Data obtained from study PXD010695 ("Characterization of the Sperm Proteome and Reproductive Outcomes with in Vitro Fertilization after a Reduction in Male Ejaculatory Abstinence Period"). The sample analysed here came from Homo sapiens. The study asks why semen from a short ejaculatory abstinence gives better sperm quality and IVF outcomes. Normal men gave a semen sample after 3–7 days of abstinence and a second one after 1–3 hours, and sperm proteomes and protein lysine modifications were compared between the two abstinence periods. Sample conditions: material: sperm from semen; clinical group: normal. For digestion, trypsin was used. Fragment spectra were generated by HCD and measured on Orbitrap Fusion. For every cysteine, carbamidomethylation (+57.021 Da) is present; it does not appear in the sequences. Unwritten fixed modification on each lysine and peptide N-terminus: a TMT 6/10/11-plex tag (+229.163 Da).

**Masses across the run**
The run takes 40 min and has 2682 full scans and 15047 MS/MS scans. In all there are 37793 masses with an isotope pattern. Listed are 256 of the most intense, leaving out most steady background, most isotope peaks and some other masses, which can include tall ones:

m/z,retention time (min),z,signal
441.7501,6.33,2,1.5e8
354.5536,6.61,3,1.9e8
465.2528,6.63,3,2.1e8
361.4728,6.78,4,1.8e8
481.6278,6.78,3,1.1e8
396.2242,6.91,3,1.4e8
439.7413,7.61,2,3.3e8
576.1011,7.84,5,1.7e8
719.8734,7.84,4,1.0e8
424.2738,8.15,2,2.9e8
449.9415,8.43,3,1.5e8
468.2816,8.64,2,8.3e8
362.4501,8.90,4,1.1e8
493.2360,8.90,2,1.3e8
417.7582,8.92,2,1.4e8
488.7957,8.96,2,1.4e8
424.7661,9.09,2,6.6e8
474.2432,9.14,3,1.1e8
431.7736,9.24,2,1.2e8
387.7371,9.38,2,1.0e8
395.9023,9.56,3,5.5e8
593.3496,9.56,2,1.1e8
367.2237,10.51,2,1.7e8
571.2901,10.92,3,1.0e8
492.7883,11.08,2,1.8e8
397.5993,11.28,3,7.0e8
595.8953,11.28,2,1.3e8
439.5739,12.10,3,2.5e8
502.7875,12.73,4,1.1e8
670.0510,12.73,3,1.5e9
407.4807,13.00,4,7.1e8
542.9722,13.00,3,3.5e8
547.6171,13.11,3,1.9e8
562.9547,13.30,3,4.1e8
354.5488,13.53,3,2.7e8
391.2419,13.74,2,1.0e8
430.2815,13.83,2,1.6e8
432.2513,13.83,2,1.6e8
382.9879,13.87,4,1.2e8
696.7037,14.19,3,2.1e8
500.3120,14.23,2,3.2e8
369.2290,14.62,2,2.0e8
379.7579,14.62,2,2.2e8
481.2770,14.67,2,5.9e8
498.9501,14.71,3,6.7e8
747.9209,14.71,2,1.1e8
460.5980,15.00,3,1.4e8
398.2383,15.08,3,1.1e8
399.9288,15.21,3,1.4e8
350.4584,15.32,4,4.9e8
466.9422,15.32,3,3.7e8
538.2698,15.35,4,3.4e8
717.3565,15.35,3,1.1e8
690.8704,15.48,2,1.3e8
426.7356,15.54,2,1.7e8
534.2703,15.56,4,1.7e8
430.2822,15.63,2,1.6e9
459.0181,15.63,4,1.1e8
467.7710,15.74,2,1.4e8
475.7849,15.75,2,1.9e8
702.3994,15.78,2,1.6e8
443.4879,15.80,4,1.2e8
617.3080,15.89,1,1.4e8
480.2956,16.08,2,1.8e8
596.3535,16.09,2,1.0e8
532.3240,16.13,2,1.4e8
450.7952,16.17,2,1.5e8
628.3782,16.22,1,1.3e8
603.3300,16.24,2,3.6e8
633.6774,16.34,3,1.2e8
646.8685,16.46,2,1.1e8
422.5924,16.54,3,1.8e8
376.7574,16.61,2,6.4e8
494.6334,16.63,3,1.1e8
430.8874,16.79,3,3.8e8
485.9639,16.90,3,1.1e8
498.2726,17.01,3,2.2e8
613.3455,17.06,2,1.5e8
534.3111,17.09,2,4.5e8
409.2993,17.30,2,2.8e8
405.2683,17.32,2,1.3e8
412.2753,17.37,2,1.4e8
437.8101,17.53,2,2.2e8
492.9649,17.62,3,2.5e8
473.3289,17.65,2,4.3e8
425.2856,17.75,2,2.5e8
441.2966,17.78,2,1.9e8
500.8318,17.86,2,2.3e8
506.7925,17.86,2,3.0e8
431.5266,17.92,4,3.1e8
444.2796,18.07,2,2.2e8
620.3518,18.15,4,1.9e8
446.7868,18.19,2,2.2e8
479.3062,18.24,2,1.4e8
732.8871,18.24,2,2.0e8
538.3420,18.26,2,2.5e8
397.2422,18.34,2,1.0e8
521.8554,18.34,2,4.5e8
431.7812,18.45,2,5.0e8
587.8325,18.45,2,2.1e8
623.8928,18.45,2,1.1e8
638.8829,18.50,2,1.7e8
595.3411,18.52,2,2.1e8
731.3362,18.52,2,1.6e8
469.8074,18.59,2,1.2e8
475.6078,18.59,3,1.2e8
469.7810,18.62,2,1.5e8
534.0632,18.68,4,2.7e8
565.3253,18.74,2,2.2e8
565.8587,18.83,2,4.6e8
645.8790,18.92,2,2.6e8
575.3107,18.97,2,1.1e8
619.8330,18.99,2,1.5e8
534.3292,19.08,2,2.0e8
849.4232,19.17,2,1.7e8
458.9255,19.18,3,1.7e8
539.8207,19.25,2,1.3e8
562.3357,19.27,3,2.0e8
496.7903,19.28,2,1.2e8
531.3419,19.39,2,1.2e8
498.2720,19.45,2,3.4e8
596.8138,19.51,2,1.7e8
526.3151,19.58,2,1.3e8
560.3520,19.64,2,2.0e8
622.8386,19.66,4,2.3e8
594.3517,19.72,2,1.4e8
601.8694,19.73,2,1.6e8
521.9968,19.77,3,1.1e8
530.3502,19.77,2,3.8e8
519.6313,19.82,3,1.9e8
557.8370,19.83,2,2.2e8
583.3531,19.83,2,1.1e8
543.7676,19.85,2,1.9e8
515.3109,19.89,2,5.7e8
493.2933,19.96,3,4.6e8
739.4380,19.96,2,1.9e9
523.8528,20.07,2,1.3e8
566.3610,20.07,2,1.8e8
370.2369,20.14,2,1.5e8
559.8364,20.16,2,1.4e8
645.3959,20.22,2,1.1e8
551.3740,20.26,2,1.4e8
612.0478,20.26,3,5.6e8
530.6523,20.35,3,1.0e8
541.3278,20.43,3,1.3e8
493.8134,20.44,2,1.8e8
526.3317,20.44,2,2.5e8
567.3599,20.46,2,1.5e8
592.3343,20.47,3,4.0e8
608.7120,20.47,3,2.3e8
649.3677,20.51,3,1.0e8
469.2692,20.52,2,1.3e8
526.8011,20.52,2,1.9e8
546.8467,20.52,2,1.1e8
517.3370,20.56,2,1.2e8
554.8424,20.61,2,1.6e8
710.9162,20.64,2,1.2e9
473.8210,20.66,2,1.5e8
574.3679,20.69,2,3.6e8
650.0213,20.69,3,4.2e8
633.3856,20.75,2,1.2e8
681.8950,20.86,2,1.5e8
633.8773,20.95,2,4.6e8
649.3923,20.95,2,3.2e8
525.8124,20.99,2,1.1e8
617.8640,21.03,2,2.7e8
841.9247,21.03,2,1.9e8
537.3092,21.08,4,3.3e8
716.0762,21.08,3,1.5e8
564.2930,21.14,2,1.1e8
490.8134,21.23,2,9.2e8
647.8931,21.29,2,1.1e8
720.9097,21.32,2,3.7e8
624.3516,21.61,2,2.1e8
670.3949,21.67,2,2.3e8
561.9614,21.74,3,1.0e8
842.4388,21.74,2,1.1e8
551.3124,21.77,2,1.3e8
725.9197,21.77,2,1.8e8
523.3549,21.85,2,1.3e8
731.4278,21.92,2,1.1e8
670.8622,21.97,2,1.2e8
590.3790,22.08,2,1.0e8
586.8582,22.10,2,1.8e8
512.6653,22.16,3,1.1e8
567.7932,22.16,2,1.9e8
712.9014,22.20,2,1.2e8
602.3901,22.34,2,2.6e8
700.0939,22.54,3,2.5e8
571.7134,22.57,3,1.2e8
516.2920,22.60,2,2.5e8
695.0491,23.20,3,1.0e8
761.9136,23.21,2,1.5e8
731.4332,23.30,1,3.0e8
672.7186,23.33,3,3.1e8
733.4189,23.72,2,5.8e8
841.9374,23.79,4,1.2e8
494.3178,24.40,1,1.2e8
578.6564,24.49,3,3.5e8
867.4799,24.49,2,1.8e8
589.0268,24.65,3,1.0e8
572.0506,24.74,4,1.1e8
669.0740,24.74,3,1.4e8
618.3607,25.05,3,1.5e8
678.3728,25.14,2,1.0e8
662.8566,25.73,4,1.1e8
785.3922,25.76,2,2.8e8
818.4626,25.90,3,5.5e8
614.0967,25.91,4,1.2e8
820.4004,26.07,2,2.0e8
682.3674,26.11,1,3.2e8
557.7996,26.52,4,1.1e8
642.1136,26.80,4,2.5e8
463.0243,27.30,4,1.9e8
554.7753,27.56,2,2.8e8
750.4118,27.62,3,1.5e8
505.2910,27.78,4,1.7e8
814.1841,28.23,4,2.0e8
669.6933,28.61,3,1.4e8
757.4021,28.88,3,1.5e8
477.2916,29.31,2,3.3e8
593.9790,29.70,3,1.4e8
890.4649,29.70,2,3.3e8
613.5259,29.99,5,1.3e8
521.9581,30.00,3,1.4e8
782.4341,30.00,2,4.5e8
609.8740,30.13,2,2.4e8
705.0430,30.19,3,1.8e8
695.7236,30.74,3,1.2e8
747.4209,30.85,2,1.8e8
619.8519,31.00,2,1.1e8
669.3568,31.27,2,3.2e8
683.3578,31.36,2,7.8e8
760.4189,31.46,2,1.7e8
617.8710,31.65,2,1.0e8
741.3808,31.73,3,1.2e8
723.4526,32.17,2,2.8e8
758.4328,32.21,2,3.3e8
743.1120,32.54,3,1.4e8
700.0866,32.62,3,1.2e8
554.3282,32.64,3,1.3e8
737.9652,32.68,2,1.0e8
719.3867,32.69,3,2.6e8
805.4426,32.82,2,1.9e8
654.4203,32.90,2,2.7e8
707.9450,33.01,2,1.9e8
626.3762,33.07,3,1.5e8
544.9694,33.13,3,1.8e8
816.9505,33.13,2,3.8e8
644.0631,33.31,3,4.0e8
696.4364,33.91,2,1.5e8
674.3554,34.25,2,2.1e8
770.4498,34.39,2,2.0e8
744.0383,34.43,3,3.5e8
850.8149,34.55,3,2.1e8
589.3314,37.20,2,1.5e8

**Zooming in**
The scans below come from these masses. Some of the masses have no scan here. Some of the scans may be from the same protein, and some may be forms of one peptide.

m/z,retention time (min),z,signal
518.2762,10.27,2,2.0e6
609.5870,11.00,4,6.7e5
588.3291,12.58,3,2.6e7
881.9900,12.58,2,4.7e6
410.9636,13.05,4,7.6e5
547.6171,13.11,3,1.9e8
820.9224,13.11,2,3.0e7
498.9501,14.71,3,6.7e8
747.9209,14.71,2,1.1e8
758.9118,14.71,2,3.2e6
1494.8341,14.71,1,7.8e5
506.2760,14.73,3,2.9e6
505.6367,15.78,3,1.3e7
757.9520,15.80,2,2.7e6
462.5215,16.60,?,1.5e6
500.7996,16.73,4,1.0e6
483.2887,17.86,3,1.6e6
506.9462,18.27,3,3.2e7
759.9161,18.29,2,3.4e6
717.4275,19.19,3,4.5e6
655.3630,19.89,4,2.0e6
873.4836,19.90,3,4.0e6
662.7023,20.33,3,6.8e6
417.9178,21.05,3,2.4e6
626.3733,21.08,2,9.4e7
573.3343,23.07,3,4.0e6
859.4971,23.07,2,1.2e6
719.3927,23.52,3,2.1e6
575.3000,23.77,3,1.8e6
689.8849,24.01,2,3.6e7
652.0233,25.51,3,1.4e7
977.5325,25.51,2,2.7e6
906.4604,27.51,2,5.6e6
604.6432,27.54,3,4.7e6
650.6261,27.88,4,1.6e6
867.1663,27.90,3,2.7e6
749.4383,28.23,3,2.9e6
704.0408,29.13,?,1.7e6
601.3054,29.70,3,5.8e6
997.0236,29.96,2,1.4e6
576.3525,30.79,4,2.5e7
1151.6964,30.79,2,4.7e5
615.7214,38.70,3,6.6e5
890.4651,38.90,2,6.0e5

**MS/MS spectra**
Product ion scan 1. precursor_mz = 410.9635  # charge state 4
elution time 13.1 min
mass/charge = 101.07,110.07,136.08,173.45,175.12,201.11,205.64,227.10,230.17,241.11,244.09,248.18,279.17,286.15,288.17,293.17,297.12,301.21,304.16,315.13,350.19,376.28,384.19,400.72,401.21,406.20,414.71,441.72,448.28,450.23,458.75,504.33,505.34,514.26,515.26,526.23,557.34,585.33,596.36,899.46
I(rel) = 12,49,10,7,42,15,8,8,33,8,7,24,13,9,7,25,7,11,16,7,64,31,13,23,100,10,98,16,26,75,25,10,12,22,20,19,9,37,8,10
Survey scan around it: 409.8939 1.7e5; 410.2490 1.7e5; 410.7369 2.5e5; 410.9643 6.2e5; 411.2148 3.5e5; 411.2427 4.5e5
Peaks accounted for: y1 +R (175.12) | y2 +E (304.16) | y3 +P (401.21) | y3++ (201.11) | y4 +N (515.26) | b1 +A (301.21) | b2 +F (448.28) | b3 +H (585.33) | b3++ (293.17) | b4++ +N (350.19) | b5++ +E (414.71) | b6 +A (899.46) | b6++ (450.23) | b7++ +Q (514.26) | y2-H2O (286.15) | y3-NH3 (384.19) | b5-NH3++ (406.20) | b6-NH3++ (441.72) | a3 (557.34) | internal-PE (227.10) | internal-NE (244.09) | internal-NEA-H2O (297.12) | internal-NEA (315.13) | Q immonium (101.07) | H immonium (110.07) | tag ion (230.17)
Best hit: AFHNEAQVNPER (prob. 99%)

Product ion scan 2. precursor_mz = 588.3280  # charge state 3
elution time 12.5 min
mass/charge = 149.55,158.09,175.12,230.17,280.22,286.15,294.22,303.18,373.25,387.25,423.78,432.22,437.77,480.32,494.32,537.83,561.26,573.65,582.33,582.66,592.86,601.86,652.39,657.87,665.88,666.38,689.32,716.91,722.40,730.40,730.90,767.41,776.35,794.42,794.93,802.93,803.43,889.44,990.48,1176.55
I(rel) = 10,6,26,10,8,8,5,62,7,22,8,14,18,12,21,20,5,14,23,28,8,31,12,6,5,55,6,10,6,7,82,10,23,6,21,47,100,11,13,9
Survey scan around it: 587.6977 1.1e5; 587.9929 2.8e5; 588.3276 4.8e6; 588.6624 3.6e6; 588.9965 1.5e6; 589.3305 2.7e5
Peaks accounted for: y1 +R (175.12) | y2 +Q (303.18) | y3 +E (432.22) | y4 +E (561.26) | y5 +Q (689.32) | y6 +S (776.35) | y7 +L (889.44) | y8 +T (990.48) | y10 +GE (1176.55) | b1++ +K (294.22) | b3++ +GE (387.25) | b4++ +T (437.77) | b5++ +L (494.32) | b6++ +S (537.83) | b7++ +Q (601.86) | b8++ +E (666.38) | b9++ +E (730.90) | b10++ +Q (794.93) | y1-NH3 (158.09) | y2-NH3 (286.15) | b7-H2O++ (592.86) | b8-NH3++ (657.87) | b9-NH3++ (722.40) | precursor-H2O+++ (582.33) | precursor-NH3+++ (582.66) | tag ion (230.17)
Best hit: KGETLSQEEQR (prob. 99%)

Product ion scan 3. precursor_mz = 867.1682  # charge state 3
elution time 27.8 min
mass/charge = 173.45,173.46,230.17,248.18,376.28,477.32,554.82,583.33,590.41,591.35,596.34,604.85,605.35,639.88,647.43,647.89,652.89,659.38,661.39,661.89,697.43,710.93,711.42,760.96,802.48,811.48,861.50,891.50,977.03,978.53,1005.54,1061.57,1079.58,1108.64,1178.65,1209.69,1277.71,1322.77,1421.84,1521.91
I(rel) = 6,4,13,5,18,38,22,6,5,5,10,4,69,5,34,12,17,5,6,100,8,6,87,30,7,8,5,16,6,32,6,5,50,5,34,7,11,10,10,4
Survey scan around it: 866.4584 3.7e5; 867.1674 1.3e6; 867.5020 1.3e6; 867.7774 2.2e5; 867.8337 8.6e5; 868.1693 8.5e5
Peaks accounted for: y1 +K (376.28) | y2 +T (477.32) | y3 +I (590.41) | y4 +G (647.43) | y6 +ED (891.50) | y7 +S (978.53) | y8 +T (1079.58) | y9 +V (1178.65) | y10 +V (1277.71) | b6 (1108.64) | b6++ (554.82) | b7 +T (1209.69) | b7++ (605.35) | b8 +L (1322.77) | b8++ (661.89) | b9 +V (1421.84) | b9++ (711.42) | b10++ +V (760.96) | b11++ +T (811.48) | b14++ +SED (977.03) | b15++ +G (1005.54) | y8-H2O (1061.57) | b7-H2O++ (596.34) | b8-H2O++ (652.89) | b11-H2O++ (802.48) | precursor-NH3+++ (861.50) | tag ion (230.17)
Best hit: KSTGFETLVVTSEDGITK (prob. 99%)

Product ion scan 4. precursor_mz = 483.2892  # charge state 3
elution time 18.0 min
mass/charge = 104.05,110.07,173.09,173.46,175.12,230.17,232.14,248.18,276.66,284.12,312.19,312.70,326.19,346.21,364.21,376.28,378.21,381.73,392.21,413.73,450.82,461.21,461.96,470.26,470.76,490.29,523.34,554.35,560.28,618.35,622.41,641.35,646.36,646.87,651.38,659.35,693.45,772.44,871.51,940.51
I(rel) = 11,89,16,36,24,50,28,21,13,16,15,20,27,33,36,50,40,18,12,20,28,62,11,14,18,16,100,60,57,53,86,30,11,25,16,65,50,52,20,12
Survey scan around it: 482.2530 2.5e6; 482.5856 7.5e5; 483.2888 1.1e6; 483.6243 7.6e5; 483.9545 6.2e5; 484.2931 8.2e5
Peaks accounted for: y1 +K (376.28) | y2 +F (523.34) | y3 +V (622.41) | y4 +A (693.45) | b2 +M[Oxidation]I (490.29) | b3 +Q (618.35) | b4++ +H (378.21) | b5++ +A (413.73) | b3-CH4SO (554.35) | precursor-CH4SO+++ (461.96) | M immonium (104.05) | H immonium (110.07) | tag ion (230.17)
Best hit: M[Oxidation]IQHAVFK (prob. 99%)

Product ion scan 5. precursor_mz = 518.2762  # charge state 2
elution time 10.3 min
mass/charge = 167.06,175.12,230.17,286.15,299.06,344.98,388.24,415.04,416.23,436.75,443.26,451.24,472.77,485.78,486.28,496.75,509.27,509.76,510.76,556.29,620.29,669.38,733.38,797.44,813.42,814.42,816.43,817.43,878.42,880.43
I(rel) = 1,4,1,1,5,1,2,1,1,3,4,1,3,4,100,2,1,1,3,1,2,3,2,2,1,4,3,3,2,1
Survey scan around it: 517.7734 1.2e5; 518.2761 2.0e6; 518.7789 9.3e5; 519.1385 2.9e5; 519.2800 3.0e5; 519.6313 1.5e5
Peaks accounted for: y1 +R (175.12) | b2 +GE (416.23) | b4 +M[Oxidation]G (620.29) | b5 +L (733.38) | y2-NH3 (286.15) | b4-CH4SO (556.29) | b5-CH4SO (669.38) | b6-CH4SO (797.44) | a2 (388.24) | precursor-CH4SO++ (486.28) | precursor-H2O++ (509.27) | precursor-NH3++ (509.76) | tag ion (230.17)
Best hit: GEM[Oxidation]GLQR (prob. 90%)

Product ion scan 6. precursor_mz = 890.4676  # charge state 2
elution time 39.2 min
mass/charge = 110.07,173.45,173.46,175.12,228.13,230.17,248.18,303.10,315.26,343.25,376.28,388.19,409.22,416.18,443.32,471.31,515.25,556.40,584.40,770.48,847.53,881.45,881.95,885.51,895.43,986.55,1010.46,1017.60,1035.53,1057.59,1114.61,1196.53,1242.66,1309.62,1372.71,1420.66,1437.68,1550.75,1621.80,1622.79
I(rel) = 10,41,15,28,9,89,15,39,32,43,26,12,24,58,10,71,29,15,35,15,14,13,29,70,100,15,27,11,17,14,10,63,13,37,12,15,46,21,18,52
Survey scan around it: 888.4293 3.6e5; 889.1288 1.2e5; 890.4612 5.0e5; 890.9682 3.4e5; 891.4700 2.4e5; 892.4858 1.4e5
Peaks accounted for: y1 +R (175.12) | y3 +SF (409.22) | y8 (895.43) | y9 +D (1010.46) | y10 +W (1196.53) | y11 +I (1309.62) | y12 +Q (1437.68) | b1 +L (343.25) | b2 +Q (471.31) | b3 +I (584.40) | b4 +W (770.48) | b5 +D (885.51) | b6 +T (986.55) | b7 +A (1057.59) | b8 +G (1114.61) | b9 +Q (1242.66) | y12-NH3 (1420.66) | a1 (315.26) | a2 (443.32) | a3 (556.40) | precursor-H2O++ (881.45) | precursor-NH3++ (881.95) | tag ion (230.17)
Best hit: LQIWDTAGQESFR (prob. 99%)

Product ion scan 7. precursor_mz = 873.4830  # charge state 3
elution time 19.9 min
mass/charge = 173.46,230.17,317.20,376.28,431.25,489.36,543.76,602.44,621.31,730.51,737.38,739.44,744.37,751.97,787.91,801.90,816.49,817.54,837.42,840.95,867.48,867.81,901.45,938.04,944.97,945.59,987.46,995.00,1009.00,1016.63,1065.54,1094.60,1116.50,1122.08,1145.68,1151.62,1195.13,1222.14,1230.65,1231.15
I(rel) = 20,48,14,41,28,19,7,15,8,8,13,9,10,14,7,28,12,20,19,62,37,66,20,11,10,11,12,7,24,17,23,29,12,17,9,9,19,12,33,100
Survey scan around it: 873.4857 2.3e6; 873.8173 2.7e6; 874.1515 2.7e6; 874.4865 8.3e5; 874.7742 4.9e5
Peaks accounted for: y1 +K (376.28) | y2 +I (489.36) | y3 +L (602.44) | y4 +Q (730.51) | y5 +S (817.54) | y6 +Q (945.59) | y7 +A (1016.63) | y8 +E (1145.68) | y9++ +K (751.97) | y10++ +E (816.49) | y12++ +NE (938.04) | y15++ +PSE (1094.60) | y16++ +N (1151.62) | b1 +S (317.20) | b2 +N (431.25) | b5 +PSE (744.37) | b7 +NE (987.46) | b8 +E (1116.50) | b9++ +K (737.38) | b10++ +E (801.90) | b11++ +A (837.42) | b12++ +Q (901.45) | b13++ +S (944.97) | b14++ +Q (1009.00) | b15++ +L (1065.54) | b16++ +I (1122.08) | precursor-H2O+++ (867.48) | precursor-NH3+++ (867.81) | tag ion (230.17)
Best hit: SNPSENEEKEAQSQLIK (prob. 99%)

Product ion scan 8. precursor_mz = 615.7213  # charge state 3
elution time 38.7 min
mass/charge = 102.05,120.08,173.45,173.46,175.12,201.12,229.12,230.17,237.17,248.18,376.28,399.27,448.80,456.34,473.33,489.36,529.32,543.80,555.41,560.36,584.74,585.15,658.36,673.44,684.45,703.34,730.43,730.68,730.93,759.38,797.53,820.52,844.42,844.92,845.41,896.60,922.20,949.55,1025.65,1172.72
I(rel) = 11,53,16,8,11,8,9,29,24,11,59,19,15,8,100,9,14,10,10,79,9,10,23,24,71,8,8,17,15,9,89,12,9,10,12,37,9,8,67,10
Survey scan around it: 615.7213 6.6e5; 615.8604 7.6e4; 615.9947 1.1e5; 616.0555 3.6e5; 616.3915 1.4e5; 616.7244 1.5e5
Peaks accounted for: y1 +K (376.28) | y2 +P (473.33) | y2++ (237.17) | y3 +S (560.36) | y4 +I (673.44) | y5 +F (820.52) | y6 +E (949.55) | b2 +II (456.34) | b3 +V (555.41) | b4 +E (684.45) | b5 +L (797.53) | b6 +V (896.60) | b7 +E (1025.65) | b8 +F (1172.72) | internal-IS (201.12) | internal-VE (229.12) | E immonium (102.05) | F immonium (120.08) | tag ion (230.17)
Best hit: IIVELVEFISPK (prob. 99%)

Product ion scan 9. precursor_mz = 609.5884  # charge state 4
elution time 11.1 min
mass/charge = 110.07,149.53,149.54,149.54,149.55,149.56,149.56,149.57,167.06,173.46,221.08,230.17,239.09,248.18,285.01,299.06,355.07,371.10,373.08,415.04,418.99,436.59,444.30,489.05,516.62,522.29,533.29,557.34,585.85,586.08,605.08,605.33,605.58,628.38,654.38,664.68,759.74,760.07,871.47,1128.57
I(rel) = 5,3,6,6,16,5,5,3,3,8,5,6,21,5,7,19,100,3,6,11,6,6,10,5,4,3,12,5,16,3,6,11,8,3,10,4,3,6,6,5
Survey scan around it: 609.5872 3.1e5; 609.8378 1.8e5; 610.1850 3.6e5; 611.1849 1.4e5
Peaks accounted for: y5++ (557.34) | y6++ +G (585.85) | y7++ +H (654.38) | y7+++ (436.59) | y9+++ +QE (522.29) | y13+++ (664.68) | b2 +TI (444.30) | b4 +PS (628.38) | b6 +QD (871.47) | b8 +QE (1128.57) | precursor-H2O++++ (605.08) | precursor-NH3++++ (605.33) | H immonium (110.07) | tag ion (230.17) | precursor-NH3++++ M+1 (605.58)
Best hit: TIPSQDQEHGHKENK (prob. 75%)

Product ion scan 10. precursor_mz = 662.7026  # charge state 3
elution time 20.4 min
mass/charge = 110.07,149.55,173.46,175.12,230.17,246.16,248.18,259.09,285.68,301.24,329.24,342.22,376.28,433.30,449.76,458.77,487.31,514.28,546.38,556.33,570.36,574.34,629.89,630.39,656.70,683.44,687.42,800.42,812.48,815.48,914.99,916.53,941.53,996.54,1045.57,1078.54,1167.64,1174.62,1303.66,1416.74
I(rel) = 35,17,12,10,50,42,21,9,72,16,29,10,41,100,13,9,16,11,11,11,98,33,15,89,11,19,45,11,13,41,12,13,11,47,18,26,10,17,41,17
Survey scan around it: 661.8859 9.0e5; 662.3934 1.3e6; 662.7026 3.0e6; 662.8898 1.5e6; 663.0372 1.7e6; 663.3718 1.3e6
Peaks accounted for: y1 +K (376.28) | y2 +G (433.30) | y3 +H (570.36) | y3++ (285.68) | y4 +I (683.44) | y4++ (342.22) | y5 +Q[Deamidated] (812.48) | y6 +E (941.53) | b3 +GSI (487.31) | b4 +S (574.34) | b5 +I (687.42) | b6 +Q (815.48) | b7 +T (916.53) | b8 +E (1045.57) | b9 +E (1174.62) | b10 +Q[Deamidated] (1303.66) | b11 +I (1416.74) | b4-H2O (556.33) | precursor-H2O+++ (656.70) | internal-EE (259.09) | H immonium (110.07) | tag ion (230.17)
Best hit: GSISIQTEEQ[Deamidated]IHGK (prob. 99%)

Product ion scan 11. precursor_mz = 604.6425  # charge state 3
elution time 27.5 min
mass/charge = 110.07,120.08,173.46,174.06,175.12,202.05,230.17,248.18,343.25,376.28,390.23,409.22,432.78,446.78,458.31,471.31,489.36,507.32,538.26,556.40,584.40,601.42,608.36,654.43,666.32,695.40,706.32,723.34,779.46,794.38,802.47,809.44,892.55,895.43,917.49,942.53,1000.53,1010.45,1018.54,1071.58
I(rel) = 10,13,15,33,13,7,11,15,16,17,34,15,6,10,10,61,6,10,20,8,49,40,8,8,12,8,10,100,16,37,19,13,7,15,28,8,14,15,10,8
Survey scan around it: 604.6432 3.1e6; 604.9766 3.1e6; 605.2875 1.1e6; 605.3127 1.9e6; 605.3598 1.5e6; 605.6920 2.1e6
Against scan 6, this peptide measures about 31.99 Da heavier. The peaks in common include scan 6's b1, b2, b3, y1, y3, y8 and y9. Shifted by that mass: that scan's b4 to 802.47, b5 to 917.49, b6 to 1018.54.
Peaks accounted for: y1 +R (175.12) | y3 +SF (409.22) | y4 +E (538.26) | y5 +Q (666.32) | y6 +G (723.34) | y7 +A (794.38) | y8 +T (895.43) | y9 +D (1010.45) | b1 +L (343.25) | b2 +Q (471.31) | b3 +I (584.40) | b4 +W[Dioxidation] (802.47) | b5 +D (917.49) | b6 +T (1018.54) | y6-NH3 (706.32) | b6-H2O (1000.53) | b7-H2O (1071.58) | a3 (556.40) | F immonium (120.08) | tag ion (230.17)
Best hit: LQIW[Dioxidation]DTAGQESFR (prob. 90%)

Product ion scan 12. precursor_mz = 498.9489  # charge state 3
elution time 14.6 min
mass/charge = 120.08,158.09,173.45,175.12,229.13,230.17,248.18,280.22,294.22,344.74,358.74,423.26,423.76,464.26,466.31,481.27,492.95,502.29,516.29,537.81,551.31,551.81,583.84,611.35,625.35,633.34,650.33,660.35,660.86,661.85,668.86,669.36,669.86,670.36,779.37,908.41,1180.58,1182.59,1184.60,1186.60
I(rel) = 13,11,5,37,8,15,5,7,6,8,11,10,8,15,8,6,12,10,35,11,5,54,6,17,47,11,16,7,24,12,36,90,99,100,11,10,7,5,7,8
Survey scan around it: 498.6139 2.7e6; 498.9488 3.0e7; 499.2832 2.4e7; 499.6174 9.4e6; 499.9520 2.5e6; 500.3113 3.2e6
Peaks accounted for: y1 +R (175.12) | y4 +AFA (464.26) | y6 +GE (650.33) | y7 +E (779.37) | y8 +E (908.41) | b1++ +K (294.22) | b2++ +E (358.74) | b3++ +E (423.26) | b5++ +GE (516.29) | b6++ +A (551.81) | b7++ +F (625.35) | b8++ +A (660.86) | y1-NH3 (158.09) | y2-NH3 (229.13) | precursor-H2O+++ (492.95) | F immonium (120.08) | tag ion (230.17)
Best hit: KEEGEAFAR (prob. 99%)

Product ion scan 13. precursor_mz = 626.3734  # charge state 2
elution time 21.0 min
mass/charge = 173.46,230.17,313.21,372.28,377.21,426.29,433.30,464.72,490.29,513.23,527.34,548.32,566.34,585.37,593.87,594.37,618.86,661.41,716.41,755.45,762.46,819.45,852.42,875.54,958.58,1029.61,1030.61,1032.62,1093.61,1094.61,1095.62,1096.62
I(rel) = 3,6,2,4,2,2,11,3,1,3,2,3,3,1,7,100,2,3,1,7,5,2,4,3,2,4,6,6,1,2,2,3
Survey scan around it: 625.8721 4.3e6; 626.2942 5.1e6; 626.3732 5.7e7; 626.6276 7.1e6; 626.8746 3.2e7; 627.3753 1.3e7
Peaks accounted for: y2 +GK (433.30) | y3 +D (548.32) | y4 +I (661.41) | y5 +T (762.46) | y6 +I (875.54) | b1 +M[Oxidation] (377.21) | b2 +I (490.29) | b5 +TID (819.45) | b2-CH4SO (426.29) | b3-CH4SO (527.34) | b5-CH4SO (755.45) | precursor-CH4SO++ (594.37) | tag ion (230.17)
Best hit: M[Oxidation]ITIDGK (prob. 99%)

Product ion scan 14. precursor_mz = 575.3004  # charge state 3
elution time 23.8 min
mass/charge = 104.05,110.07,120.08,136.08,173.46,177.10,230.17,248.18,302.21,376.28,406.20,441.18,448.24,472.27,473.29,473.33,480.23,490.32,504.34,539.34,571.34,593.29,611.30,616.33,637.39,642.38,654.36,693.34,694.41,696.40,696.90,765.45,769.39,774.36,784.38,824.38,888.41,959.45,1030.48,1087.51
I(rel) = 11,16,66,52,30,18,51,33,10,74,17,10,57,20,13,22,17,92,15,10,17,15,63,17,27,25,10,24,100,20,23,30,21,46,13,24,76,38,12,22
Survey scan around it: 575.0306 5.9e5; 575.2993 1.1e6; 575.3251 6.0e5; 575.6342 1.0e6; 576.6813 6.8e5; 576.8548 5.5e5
Peaks accounted for: y1 +K (376.28) | y2 +N (490.32) | y3 +F (637.39) | y4 +G (694.41) | y5 +A (765.45) | b1 +W[Dioxidation] (448.24) | b2 +Y (611.30) | b3 +Y (774.36) | b4 +N (888.41) | b5 +A (959.45) | b6 +A (1030.48) | b7 +G (1087.51) | y2-NH3 (473.29) | b2-H2O (593.29) | internal-YYN (441.18) | F immonium (120.08) | Y immonium (136.08) | tag ion (230.17)
Best hit: W[Dioxidation]YYNAAGFNK (prob. 90%)

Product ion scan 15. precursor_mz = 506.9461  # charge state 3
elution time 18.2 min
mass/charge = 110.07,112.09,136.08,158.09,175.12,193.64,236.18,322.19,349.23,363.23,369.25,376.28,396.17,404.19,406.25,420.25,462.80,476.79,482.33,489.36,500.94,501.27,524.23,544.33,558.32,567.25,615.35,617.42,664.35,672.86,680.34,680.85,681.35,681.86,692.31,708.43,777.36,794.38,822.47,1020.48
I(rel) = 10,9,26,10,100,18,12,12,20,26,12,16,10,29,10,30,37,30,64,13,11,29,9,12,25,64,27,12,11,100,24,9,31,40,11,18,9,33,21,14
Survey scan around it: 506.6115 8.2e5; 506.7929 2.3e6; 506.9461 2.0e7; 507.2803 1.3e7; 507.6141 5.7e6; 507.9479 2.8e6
Peaks accounted for: y1 +R (175.12) | y3 +ND (404.19) | y4 +Y (567.25) | y5 +L (680.34) | y6 +N (794.38) | y8 +PE (1020.48) | b1++ +R (193.64) | b4++ +LPE (363.23) | b5++ +N (420.25) | b6++ +L (476.79) | b7++ +Y (558.32) | b8++ +N (615.35) | b9++ +D (672.86) | y1-NH3 (158.09) | y6-NH3 (777.36) | b2-NH3 (482.33) | b4-NH3 (708.43) | b5-NH3 (822.47) | b9-NH3++ (664.35) | precursor-H2O+++ (500.94) | precursor-NH3+++ (501.27) | R-NH3 immonium (112.09) | Y immonium (136.08)
Best hit: RLPENLYNDR (prob. 99%)

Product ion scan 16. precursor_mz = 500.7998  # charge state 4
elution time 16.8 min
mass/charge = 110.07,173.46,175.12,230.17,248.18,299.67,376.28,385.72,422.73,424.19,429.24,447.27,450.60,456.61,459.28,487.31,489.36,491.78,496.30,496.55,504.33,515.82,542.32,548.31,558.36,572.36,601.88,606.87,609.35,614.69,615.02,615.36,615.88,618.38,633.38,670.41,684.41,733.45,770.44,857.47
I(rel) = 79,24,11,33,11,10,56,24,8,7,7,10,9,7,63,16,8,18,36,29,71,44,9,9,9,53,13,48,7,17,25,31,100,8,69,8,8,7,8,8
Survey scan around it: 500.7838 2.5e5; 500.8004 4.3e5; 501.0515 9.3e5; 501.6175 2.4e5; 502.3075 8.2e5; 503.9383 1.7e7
Peaks accounted for: y1 +K (376.28) | y2 +Q (504.33) | y3 +E (633.38) | y4 +H (770.44) | y4++ (385.72) | y5 +S (857.47) | y5++ (429.24) | y7++ +LL (542.32) | b4++ (459.28) | b5++ +L (515.82) | b6++ +L (572.36) | b7++ +S (615.88) | b8++ +H (684.41) | b8+++ (456.61) | y2-NH3 (487.31) | y3-H2O (615.36) | b7-H2O++ (606.87) | precursor-H2O++++ (496.30) | precursor-NH3++++ (496.55) | H immonium (110.07) | tag ion (230.17)
Best hit: SKQDLLSHEQK (prob. 99%)

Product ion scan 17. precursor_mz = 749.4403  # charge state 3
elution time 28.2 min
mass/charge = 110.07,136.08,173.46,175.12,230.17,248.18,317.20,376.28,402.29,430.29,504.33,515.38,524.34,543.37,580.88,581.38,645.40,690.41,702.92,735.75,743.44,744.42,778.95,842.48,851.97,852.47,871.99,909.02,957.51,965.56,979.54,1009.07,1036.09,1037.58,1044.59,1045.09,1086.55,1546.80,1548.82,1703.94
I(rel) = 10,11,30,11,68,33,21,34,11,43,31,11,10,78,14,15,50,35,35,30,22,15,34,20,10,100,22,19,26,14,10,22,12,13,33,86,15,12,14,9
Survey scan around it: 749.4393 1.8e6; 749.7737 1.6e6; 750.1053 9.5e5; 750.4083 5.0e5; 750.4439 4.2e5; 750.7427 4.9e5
Peaks accounted for: y1 +K (376.28) | y3 +GA (504.33) | y4 +W (690.41) | y5++ +K (524.34) | y6++ +L (580.88) | y7++ +E (645.40) | y8++ +D (702.92) | y11 +PSD (1703.94) | y11++ (852.47) | y12++ +L (909.02) | y13++ +L (965.56) | b1 +S (317.20) | b2 +L (430.29) | b3 +L (543.37) | b6 +PSD (842.48) | b7 +D (957.51) | b8 +E (1086.55) | b10++ +LK (778.95) | b11++ +W (871.99) | a2 (402.29) | a3 (515.38) | precursor-H2O+++ (743.44) | tag ion (230.17) | y6++ M+1 (581.38)
Best hit: SLLPSDDELKWGAK (prob. 99%)

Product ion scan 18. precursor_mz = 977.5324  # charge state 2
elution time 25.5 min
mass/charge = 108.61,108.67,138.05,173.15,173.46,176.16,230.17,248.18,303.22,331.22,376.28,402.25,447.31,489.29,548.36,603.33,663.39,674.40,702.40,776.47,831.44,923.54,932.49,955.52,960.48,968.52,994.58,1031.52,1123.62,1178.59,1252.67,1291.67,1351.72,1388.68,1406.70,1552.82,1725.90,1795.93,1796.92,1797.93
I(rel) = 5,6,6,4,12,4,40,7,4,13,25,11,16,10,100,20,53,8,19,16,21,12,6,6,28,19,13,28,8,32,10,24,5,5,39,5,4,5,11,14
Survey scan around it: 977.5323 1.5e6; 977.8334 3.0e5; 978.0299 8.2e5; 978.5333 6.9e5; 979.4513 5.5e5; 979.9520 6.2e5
Peaks accounted for: y1 +K (376.28) | y2 +A (447.31) | y3 +T (548.36) | y4 +N[Deamidated] (663.39) | y5 +I (776.47) | y6 +F (923.54) | y7 +A (994.58) | y8 +E (1123.62) | y9 +E (1252.67) | y10 +V (1351.72) | y12 +SN (1552.82) | b1 +T (331.22) | b2 +A (402.25) | b3 +S (489.29) | b4 +N (603.33) | b5 +V (702.40) | b6 +E (831.44) | b7 +E (960.48) | b8 +A (1031.52) | b9 +F (1178.59) | b10 +I (1291.67) | b11 +N[Deamidated] (1406.70) | a1 (303.22) | a5 (674.40) | a7 (932.49) | precursor-H2O++ (968.52) | tag ion (230.17)
Best hit: TASNVEEAFIN[Deamidated]TAK (prob. 99%)

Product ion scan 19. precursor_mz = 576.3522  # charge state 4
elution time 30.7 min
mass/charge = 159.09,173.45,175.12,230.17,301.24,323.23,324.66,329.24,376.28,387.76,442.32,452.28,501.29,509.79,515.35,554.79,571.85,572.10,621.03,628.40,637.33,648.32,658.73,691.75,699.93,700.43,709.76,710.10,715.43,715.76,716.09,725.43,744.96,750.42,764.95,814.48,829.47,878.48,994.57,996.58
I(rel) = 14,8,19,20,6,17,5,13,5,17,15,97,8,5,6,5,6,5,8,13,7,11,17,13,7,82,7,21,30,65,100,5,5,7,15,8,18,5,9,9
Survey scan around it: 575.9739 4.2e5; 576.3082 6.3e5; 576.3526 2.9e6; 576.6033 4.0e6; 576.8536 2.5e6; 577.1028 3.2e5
Peaks accounted for: y1 +R (175.12) | y3++ +IK (323.23) | y4++ +E (387.76) | y5++ +E (452.28) | y6++ +D (509.79) | y8++ +LK (744.96) | y10+++ +WW (621.03) | y11+++ +I (658.73) | b1 +V (329.24) | b2 +I (442.32) | b3 +W (628.40) | b4 +W (814.48) | b7++ +LKD (700.43) | b8++ +E (764.95) | b9++ +E (829.47) | b11+++ +IK (710.10) | y2-NH3 (515.35) | a1 (301.24) | precursor-H2O++++ (571.85) | precursor-NH3++++ (572.10) | W immonium (159.09) | tag ion (230.17)
Best hit: VIWWLKDEEIKR (prob. 99%)

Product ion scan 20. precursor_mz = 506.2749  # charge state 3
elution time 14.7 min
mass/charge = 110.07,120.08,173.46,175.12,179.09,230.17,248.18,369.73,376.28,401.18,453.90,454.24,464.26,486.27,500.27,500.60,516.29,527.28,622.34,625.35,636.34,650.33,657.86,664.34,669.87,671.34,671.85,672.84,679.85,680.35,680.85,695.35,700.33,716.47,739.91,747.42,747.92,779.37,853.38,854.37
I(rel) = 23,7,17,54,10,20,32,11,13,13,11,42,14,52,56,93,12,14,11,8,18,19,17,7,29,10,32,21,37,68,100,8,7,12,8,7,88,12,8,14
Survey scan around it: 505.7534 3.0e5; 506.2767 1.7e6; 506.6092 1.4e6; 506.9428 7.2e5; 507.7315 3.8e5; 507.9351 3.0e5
Relative to scan 12, this peptide measures about 21.98 Da heavier. The peaks in common include scan 12's y1, y4 and y6. Shifted by that mass, divided by the ion's charge: that scan's b5++ to 527.28, b7++ to 636.34, b8++ to 671.85.
Peaks accounted for: y1 +R (175.12) | y4 +AFA (464.26) | y6 +GE (650.33) | y7++ +E[Cation:Na] (401.18) | b2 +KE (716.47) | b5++ +E[Cation:Na]GE (527.28) | b7++ +AF (636.34) | b8++ +A (671.85) | precursor-H2O+++ (500.27) | precursor-NH3+++ (500.60) | F immonium (120.08) | tag ion (230.17)
Best hit: KEEGEAFAR and a sodium ion in place of a proton (+21.982 Da), position not fixed by the fragments (prob. 90%)

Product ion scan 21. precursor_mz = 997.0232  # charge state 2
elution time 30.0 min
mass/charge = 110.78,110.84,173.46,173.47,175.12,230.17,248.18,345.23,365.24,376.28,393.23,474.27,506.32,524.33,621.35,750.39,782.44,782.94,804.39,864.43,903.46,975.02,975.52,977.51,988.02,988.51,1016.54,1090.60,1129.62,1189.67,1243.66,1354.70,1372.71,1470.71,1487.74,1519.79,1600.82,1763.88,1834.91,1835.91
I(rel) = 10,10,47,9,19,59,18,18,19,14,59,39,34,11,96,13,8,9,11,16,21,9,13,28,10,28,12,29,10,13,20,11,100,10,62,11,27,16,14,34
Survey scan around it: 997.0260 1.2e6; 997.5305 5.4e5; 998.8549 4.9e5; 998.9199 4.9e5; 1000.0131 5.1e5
Peaks accounted for: y1 +R (175.12) | y3 +LG (345.23) | y4 +E (474.27) | y7 +NTD (804.39) | y8 +V (903.46) | y9 +I (1016.54) | y10 +L (1129.62) | y11 +N (1243.66) | y12 +E (1372.71) | y13 +N[Deamidated] (1487.74) | y14 +I (1600.82) | b1 +Y (393.23) | b2 +I (506.32) | b3 +N[Deamidated] (621.35) | b4 +E (750.39) | b5 +N (864.43) | b6 +L (977.51) | b7 +I (1090.60) | b8 +V (1189.67) | b11 +NTD (1519.79) | y12-H2O (1354.70) | y13-NH3 (1470.71) | a1 (365.24) | precursor-H2O++ (988.02) | precursor-NH3++ (988.51) | tag ion (230.17)
Best hit: YIN[Deamidated]ENLIVNTDELGR (prob. 99%)

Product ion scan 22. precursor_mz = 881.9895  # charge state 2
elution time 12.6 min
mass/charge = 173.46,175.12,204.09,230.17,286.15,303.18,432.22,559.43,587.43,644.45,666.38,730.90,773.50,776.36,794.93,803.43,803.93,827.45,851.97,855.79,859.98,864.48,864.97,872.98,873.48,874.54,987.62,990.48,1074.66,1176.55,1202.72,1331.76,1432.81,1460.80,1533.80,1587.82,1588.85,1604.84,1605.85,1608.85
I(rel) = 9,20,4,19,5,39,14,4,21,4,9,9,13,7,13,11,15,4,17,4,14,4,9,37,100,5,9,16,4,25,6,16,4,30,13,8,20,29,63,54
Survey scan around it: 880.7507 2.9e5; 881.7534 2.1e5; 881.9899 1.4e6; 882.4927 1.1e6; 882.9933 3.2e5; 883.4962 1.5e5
Same neutral mass as scan 2, at another charge and at about the same time. The peaks in common include that scan's b9++, b10++, y1, y2, y3, y6, y8 and y10.
Peaks accounted for: y1 +R (175.12) | y2 +Q (303.18) | y3 +E (432.22) | y6 +SQE (776.36) | y8 +TL (990.48) | y10 +GE (1176.55) | b1 +K (587.43) | b2 +G (644.45) | b3 +E (773.50) | b4 +T (874.54) | b5 +L (987.62) | b6 +S (1074.66) | b7 +Q (1202.72) | b8 +E (1331.76) | b8++ (666.38) | b9 +E (1460.80) | b9++ (730.90) | b10 +Q (1588.85) | b10++ (794.93) | y2-NH3 (286.15) | a1 (559.43) | a9 (1432.81) | precursor-H2O++ (872.98) | precursor-NH3++ (873.48) | tag ion (230.17)
Best hit: KGETLSQEEQR (prob. 99%)

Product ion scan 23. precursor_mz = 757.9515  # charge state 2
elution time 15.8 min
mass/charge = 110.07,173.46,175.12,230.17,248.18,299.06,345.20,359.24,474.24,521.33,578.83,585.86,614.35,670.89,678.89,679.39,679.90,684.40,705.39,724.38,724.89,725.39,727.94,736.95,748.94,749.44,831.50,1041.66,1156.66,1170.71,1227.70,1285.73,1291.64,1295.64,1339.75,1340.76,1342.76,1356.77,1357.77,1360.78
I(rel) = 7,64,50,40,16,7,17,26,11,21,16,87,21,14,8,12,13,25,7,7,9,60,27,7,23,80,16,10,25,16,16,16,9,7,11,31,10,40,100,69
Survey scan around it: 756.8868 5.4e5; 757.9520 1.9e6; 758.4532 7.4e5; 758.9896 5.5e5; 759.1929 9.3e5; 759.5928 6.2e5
Peaks accounted for: y1 +R (175.12) | y3 +AI (359.24) | y6 +PVE (684.40) | y7 +K (1041.66) | y7++ (521.33) | y8 +E (1170.71) | y8++ (585.86) | b1 +D (345.20) | b2 +E (474.24) | b3 +K (831.50) | b6 +PVE (1156.66) | b6++ (578.83) | b7 +A (1227.70) | b7++ (614.35) | b8++ +I (670.89) | precursor-H2O++ (748.94) | precursor-NH3++ (749.44) | tag ion (230.17)
Best hit: DEKPVEAIR (prob. 99%)

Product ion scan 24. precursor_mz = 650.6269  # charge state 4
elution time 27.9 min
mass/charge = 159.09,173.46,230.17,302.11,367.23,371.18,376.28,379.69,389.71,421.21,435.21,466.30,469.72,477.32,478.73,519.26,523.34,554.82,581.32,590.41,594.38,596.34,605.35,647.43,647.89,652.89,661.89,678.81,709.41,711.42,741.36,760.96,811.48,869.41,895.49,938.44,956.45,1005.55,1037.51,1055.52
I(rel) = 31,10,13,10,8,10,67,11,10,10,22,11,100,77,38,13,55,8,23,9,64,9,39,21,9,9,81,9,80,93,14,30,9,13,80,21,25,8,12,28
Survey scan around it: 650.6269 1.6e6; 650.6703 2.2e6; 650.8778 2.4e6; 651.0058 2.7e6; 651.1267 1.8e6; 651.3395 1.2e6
The same neutral mass as scan 3, in a different charge state and at about the same time. Shared peaks include that scan's b9++, b10++, b11++, b15++, y1, y2, y3 and y4.
Peaks accounted for: y1 +K (376.28) | y2 +T (477.32) | y3 +I (590.41) | y4 +G (647.43) | b6++ (554.82) | b7++ +T (605.35) | b8++ +L (661.89) | b9++ +V (711.42) | b10++ +V (760.96) | b11++ +T (811.48) | b15++ (1005.55) | b7-H2O++ (596.34) | b8-H2O++ (652.89) | tag ion (230.17)
Best hit: KSTGFETLVVTSEDGITK (prob. 99%)
Further peaks fit a co-eluting peptide: HVDCQSVWDAFK, charge 3, m/z 650.67; its peaks: b2 (466.30) | y2 (523.34) | b3 (581.32) | y3 (594.38) | y4 (709.41) | b4 (741.36) | b5 (869.41) | y5 (895.49) | b6 (956.45) | b7 (1055.52)

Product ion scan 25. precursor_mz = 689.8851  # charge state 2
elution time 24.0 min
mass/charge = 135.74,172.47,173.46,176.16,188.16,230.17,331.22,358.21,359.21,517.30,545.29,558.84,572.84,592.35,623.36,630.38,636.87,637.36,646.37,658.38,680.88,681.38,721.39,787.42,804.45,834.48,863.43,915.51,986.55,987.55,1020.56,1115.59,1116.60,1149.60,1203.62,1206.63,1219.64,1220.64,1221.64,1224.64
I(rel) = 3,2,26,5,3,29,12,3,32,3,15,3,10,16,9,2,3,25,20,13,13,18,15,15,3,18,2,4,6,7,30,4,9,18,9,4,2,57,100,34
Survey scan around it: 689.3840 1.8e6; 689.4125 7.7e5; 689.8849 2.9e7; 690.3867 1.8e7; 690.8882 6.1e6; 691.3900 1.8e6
Peaks accounted for: y3 +KES (592.35) | y4 +E (721.39) | y5 +L (834.48) | y6 +W (1020.56) | b1 +E (359.21) | b2 +W (545.29) | b3 +L (658.38) | b4 +E (787.42) | b5++ +K (572.84) | b6++ +E (637.36) | a1 (331.22) | a2 (517.30) | a3 (630.38) | precursor-H2O++ (680.88) | tag ion (230.17) | precursor-H2O++ M+1 (681.38)
Best hit: EWLEKES (prob. 99%)

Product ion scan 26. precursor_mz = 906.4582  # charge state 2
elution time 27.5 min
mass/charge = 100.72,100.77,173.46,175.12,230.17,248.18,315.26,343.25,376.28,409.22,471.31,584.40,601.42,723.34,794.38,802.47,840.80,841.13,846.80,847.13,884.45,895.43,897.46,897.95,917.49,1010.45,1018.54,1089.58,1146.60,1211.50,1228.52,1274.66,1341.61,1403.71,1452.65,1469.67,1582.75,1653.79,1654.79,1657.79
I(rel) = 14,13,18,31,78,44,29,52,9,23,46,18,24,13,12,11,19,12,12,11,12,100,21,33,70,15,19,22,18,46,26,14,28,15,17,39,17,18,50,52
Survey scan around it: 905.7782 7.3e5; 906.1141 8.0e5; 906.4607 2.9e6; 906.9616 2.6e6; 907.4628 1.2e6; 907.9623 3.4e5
The same neutral mass as scan 11, in a different charge state and at about the same time. The peaks in common include scan 11's b5, b6, y1, y3, y6, y7, y8 and y9.
Peaks accounted for: y1 +R (175.12) | y3 +SF (409.22) | y6 +GQE (723.34) | y7 +A (794.38) | y8 +T (895.43) | y9 +D (1010.45) | y10 +W[Dioxidation] (1228.52) | y11 +I (1341.61) | y12 +Q (1469.67) | b1 +L (343.25) | b2 +Q (471.31) | b3 +I (584.40) | b4 +W[Dioxidation] (802.47) | b5 +D (917.49) | b6 +T (1018.54) | b7 +A (1089.58) | b8 +G (1146.60) | b9 +Q (1274.66) | b10 +E (1403.71) | y10-NH3 (1211.50) | y12-NH3 (1452.65) | a1 (315.26) | precursor-H2O++ (897.46) | precursor-NH3++ (897.95) | tag ion (230.17)
Best hit: LQIW[Dioxidation]DTAGQESFR (prob. 90%)

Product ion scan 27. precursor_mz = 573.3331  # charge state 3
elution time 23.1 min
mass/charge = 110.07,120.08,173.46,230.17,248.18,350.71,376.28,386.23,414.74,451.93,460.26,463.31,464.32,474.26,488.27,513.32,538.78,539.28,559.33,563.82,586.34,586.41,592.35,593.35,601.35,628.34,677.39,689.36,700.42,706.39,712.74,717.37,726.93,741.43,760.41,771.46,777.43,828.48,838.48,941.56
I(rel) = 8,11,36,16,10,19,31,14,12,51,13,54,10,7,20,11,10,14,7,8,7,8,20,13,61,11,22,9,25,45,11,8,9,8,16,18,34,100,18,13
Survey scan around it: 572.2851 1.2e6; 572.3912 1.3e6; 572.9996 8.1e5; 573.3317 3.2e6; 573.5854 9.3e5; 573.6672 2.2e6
Peaks accounted for: y1 +K (376.28) | y2 +S (463.31) | y3 +E (592.35) | y4 +N (706.39) | y5 +A (777.43) | b3 +SGN (488.27) | b4 +I (601.35) | b5 +V (700.42) | b6 +A (771.46) | b7 +G (828.48) | b8 +I (941.56) | y4-NH3 (689.36) | y5-NH3 (760.41) | tag ion (230.17)
Best hit: SGNIVAGIANESK (prob. 99%)

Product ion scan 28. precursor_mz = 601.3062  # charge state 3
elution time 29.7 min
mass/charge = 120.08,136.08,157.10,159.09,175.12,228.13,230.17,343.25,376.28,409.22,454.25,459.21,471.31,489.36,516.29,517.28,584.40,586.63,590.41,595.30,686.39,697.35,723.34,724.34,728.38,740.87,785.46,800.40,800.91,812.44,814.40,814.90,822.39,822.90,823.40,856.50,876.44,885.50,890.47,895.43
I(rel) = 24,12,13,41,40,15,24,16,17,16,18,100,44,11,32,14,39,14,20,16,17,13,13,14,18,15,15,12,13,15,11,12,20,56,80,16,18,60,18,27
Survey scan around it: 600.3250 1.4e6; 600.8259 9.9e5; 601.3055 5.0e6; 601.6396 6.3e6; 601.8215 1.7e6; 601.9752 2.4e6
Compared with scan 6, this peptide measures about 21.98 Da heavier. The peaks in common include scan 6's b1, b2, b3, y1, y3 and y8.
Peaks accounted for: y1 +R (175.12) | y3 +SF (409.22) | y6 +GQE (723.34) | y8 +TA (895.43) | b1 +L (343.25) | b2 +Q (471.31) | b3 +I (584.40) | b5-NH3 (890.47) | precursor-H2O+++ (595.30) | F immonium (120.08) | W immonium (159.09) | tag ion (230.17)
Best hit: LQIWDTAGQESFR and a sodium ion in place of a proton (+21.982 Da), position not fixed by the fragments (prob. 90%)

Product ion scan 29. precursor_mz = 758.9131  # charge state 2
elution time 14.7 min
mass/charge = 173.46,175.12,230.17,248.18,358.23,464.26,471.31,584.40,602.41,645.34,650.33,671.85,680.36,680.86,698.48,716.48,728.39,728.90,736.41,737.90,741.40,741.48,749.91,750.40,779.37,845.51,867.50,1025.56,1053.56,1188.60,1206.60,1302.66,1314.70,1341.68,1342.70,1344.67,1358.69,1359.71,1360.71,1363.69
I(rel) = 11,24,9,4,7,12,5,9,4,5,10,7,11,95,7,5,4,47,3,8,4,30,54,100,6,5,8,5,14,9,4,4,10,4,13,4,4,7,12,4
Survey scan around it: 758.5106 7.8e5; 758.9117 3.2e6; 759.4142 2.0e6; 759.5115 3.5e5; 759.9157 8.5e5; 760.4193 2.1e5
The same neutral mass as scan 20, at another charge and at about the same time. A modification may sit on another residue here, which would move the fragments between the two sites. Recurring here: scan 20's y1, y4 and y6.
Peaks accounted for: y1 +R (175.12) | y4 +AFA (464.26) | y6 +GE (650.33) | y7 +E (779.37) | b3 +KE[Cation:Na]E (867.50) | b5 +GE (1053.56) | b8 +AFA (1342.70) | a5 (1025.56) | a8 (1314.70) | precursor-H2O++ (749.91) | precursor-NH3++ (750.40) | tag ion (230.17)
Best hit: KEEGEAFAR + a sodium ion in place of a proton (+21.982 Da) (site open) (prob. 90%)

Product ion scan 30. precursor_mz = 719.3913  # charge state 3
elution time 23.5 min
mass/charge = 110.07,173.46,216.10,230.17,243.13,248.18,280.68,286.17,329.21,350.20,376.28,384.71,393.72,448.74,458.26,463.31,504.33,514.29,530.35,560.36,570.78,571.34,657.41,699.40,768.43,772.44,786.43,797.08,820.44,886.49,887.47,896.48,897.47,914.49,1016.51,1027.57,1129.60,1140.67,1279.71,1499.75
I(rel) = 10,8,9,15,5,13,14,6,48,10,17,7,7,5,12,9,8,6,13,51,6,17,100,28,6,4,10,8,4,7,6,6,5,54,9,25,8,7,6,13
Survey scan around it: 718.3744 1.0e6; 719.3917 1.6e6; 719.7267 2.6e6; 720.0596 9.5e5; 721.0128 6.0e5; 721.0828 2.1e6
Peaks accounted for: y1 +K (376.28) | y2 +S (463.31) | y3 +P (560.36) | y3++ (280.68) | y4 +P (657.41) | y4++ (329.21) | y5 +D (772.44) | y6 +D (887.47) | y7 +E (1016.51) | y8 +L (1129.60) | b2 +NN (458.26) | b3 +L (571.34) | b4 +Q (699.40) | b5 +S (786.43) | b6 +Q (914.49) | b7 +I (1027.57) | b8 +L (1140.67) | b11 +EDD (1499.75) | b5-H2O (768.43) | b6-H2O (896.48) | b6-NH3 (897.47) | a6 (886.49) | internal-QS (216.10) | internal-LE (243.13) | tag ion (230.17)
Best hit: NNLQSQILEDDPPSK (prob. 99%)

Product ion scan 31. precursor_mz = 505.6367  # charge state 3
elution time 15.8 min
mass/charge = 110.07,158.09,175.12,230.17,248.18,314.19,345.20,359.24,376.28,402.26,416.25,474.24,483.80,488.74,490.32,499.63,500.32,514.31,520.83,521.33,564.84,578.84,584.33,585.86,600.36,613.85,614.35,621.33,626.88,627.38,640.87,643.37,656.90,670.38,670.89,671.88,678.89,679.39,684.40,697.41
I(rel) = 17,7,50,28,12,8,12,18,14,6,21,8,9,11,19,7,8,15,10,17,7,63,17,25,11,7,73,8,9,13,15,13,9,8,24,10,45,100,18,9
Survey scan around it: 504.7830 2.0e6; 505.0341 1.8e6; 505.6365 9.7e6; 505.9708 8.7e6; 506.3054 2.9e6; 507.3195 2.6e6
The same neutral mass as scan 23, at another charge and at about the same time. The peaks in common include that scan's b6++, b7++, b8++, y1, y3, y6, y7++ and y8++.
Peaks accounted for: y1 +R (175.12) | y3 +AI (359.24) | y6 +PVE (684.40) | y7++ +K (521.33) | y8++ +E (585.86) | b1 +D (345.20) | b2 +E (474.24) | b3++ +K (416.25) | b5++ +PV (514.31) | b6++ +E (578.84) | b7++ +A (614.35) | b8++ +I (670.89) | y1-NH3 (158.09) | precursor-H2O+++ (499.63) | tag ion (230.17)
Best hit: DEKPVEAIR (prob. 99%)

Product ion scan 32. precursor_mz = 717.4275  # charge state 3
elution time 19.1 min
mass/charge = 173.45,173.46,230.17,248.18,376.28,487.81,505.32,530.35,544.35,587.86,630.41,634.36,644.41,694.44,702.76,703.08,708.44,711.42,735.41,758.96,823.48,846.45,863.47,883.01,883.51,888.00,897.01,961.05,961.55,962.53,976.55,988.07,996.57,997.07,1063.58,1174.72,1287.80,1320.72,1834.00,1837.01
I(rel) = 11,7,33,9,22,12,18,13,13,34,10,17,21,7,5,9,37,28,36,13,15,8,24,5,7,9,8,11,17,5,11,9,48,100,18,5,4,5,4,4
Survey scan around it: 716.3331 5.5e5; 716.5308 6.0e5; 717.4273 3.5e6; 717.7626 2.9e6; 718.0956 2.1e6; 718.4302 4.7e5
Peaks accounted for: y1 +K (376.28) | y2 +E (505.32) | y3 +E (634.36) | y4 +T (735.41) | y5 +Q (863.47) | y6 +I (976.55) | y7 +S (1063.58) | y10 +GSI (1320.72) | y12++ +SK (883.01) | b6++ (487.81) | b7++ +I (544.35) | b8 +S (1174.72) | b8++ (587.86) | b9 +I (1287.80) | b9++ (644.41) | b10++ +Q (708.44) | b11++ +T (758.96) | b12++ +E (823.48) | b13++ +E (888.00) | y5-NH3 (846.45) | precursor-H2O+++ (711.42) | tag ion (230.17) | y12++ M+1 (883.51)
Best hit: GVSKGSISIQTEEK (prob. 99%)

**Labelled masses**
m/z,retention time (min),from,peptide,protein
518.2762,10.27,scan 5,GEM[Oxidation]GLQR,NGLY1
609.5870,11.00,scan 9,TIPSQDQEHGHKENK (uncertain),"SEMG2, if the peptide is right"
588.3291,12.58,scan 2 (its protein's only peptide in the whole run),KGETLSQEEQR,CHKB (rests on one peptide)
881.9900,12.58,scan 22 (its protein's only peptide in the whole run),KGETLSQEEQR,CHKB (rests on one peptide)
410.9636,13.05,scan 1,AFHNEAQVNPER,TCP1
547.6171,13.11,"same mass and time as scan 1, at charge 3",AFHNEAQVNPER,TCP1
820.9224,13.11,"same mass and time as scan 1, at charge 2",AFHNEAQVNPER,TCP1
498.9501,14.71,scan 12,KEEGEAFAR,RAB2A
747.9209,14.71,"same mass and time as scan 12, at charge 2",KEEGEAFAR,RAB2A
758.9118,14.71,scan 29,"KEEGEAFAR and a sodium ion in place of a proton (+21.982 Da), position not fixed by the fragments",RAB2A
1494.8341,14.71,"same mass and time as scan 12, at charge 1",KEEGEAFAR,RAB2A
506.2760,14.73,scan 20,"KEEGEAFAR plus a sodium ion in place of a proton (+21.982 Da), site not determined",RAB2A
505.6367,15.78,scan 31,DEKPVEAIR,DNAJC3
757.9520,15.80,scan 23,DEKPVEAIR,DNAJC3
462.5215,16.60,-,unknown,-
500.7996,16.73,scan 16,SKQDLLSHEQK,SEMG2
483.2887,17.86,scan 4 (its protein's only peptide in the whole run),M[Oxidation]IQHAVFK,SRP54 (rests on one peptide)
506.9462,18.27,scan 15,RLPENLYNDR,UQCRB
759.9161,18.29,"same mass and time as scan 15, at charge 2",RLPENLYNDR,UQCRB
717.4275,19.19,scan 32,GVSKGSISIQTEEK,SEMG2
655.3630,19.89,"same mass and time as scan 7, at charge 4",SNPSENEEKEAQSQLIK,DNAJC3
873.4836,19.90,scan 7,SNPSENEEKEAQSQLIK,DNAJC3
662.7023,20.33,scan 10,GSISIQTEEQ[Deamidated]IHGK,SEMG2
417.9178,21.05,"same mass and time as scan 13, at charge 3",M[Oxidation]ITIDGK,RAB2A
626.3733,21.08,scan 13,M[Oxidation]ITIDGK,RAB2A
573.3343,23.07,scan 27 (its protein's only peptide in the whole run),SGNIVAGIANESK,GMPS (rests on one peptide)
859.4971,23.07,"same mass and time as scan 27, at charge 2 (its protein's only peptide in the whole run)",SGNIVAGIANESK,GMPS (rests on one peptide)
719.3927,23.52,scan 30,NNLQSQILEDDPPSK,SEPTIN4 (or a close relative)
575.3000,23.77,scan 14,W[Dioxidation]YYNAAGFNK,UQCRB
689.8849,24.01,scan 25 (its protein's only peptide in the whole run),EWLEKES,TSTD1 (rests on one peptide)
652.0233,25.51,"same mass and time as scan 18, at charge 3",TASNVEEAFIN[Deamidated]TAK,RAB2A
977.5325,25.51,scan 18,TASNVEEAFIN[Deamidated]TAK,RAB2A
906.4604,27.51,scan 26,LQIW[Dioxidation]DTAGQESFR,RAB2A (or a close relative)
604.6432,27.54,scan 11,LQIW[Dioxidation]DTAGQESFR,RAB2A (or a close relative)
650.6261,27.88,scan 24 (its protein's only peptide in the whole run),KSTGFETLVVTSEDGITK,ECI2 (rests on one peptide)
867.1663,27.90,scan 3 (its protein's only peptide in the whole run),KSTGFETLVVTSEDGITK,ECI2 (rests on one peptide)
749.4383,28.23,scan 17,SLLPSDDELKWGAK,NGLY1
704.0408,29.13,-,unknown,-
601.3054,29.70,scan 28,"LQIWDTAGQESFR plus a sodium ion in place of a proton (+21.982 Da), site not determined",RAB2A (or a close relative)
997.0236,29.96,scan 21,YIN[Deamidated]ENLIVNTDELGR,TCP1
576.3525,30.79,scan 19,VIWWLKDEEIKR,SEPTIN4
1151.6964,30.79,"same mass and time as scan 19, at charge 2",VIWWLKDEEIKR,SEPTIN4
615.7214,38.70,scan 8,IIVELVEFISPK,NGLY1
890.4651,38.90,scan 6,LQIWDTAGQESFR,RAB2A (or a close relative)

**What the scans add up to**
- Scans 1 and 21: 2 peptides of T-complex protein 1 subunit alpha (TCP1, P17987). These scans cover residues 131-145 and 469-480 of its 556 residues.
- Scans 5, 8 and 17: 3 peptides of Peptide-N(4)-(N-acetyl-beta-glucosaminyl)asparagine amidase (NGLY1, Q96IV0). These scans cover residues 263-276, 437-448 and 470-476 of its 654 residues.
- Scans 6, 11, 12, 13, 18, 20, 26, 28 and 29: 4 peptides of Ras-related protein Rab-2A (RAB2A, P61019). These scans cover residues 47-53, 57-69, 131-139 and 152-165 of its 212 residues. 1 of the peptides could also come from a close relative.
- Scans 7, 23 and 31: 2 peptides of DnaJ homolog subfamily C member 3 (DNAJC3, Q13217). These scans cover residues 134-150 and 319-327 of its 504 residues.
- Scans 10, 16 and 32: 3 peptides of Semenogelin-2 (SEMG2, Q02383). These scans cover residues 372-385, 428-441 and 533-543 of its 582 residues. Scan 9 may belong here too.
- Scans 14 and 15: 2 peptides of Cytochrome b-c1 complex subunit 7 (UQCRB, P14927). These scans cover residues 20-29 and 50-59 of its 111 residues.
- Scans 19 and 30: 2 peptides of Isoform 7 of Septin-4 (SEPTIN4, O43236-7). These scans cover residues 166-180 and 530-541 of its 996 residues. 1 of the peptides could also come from a close relative.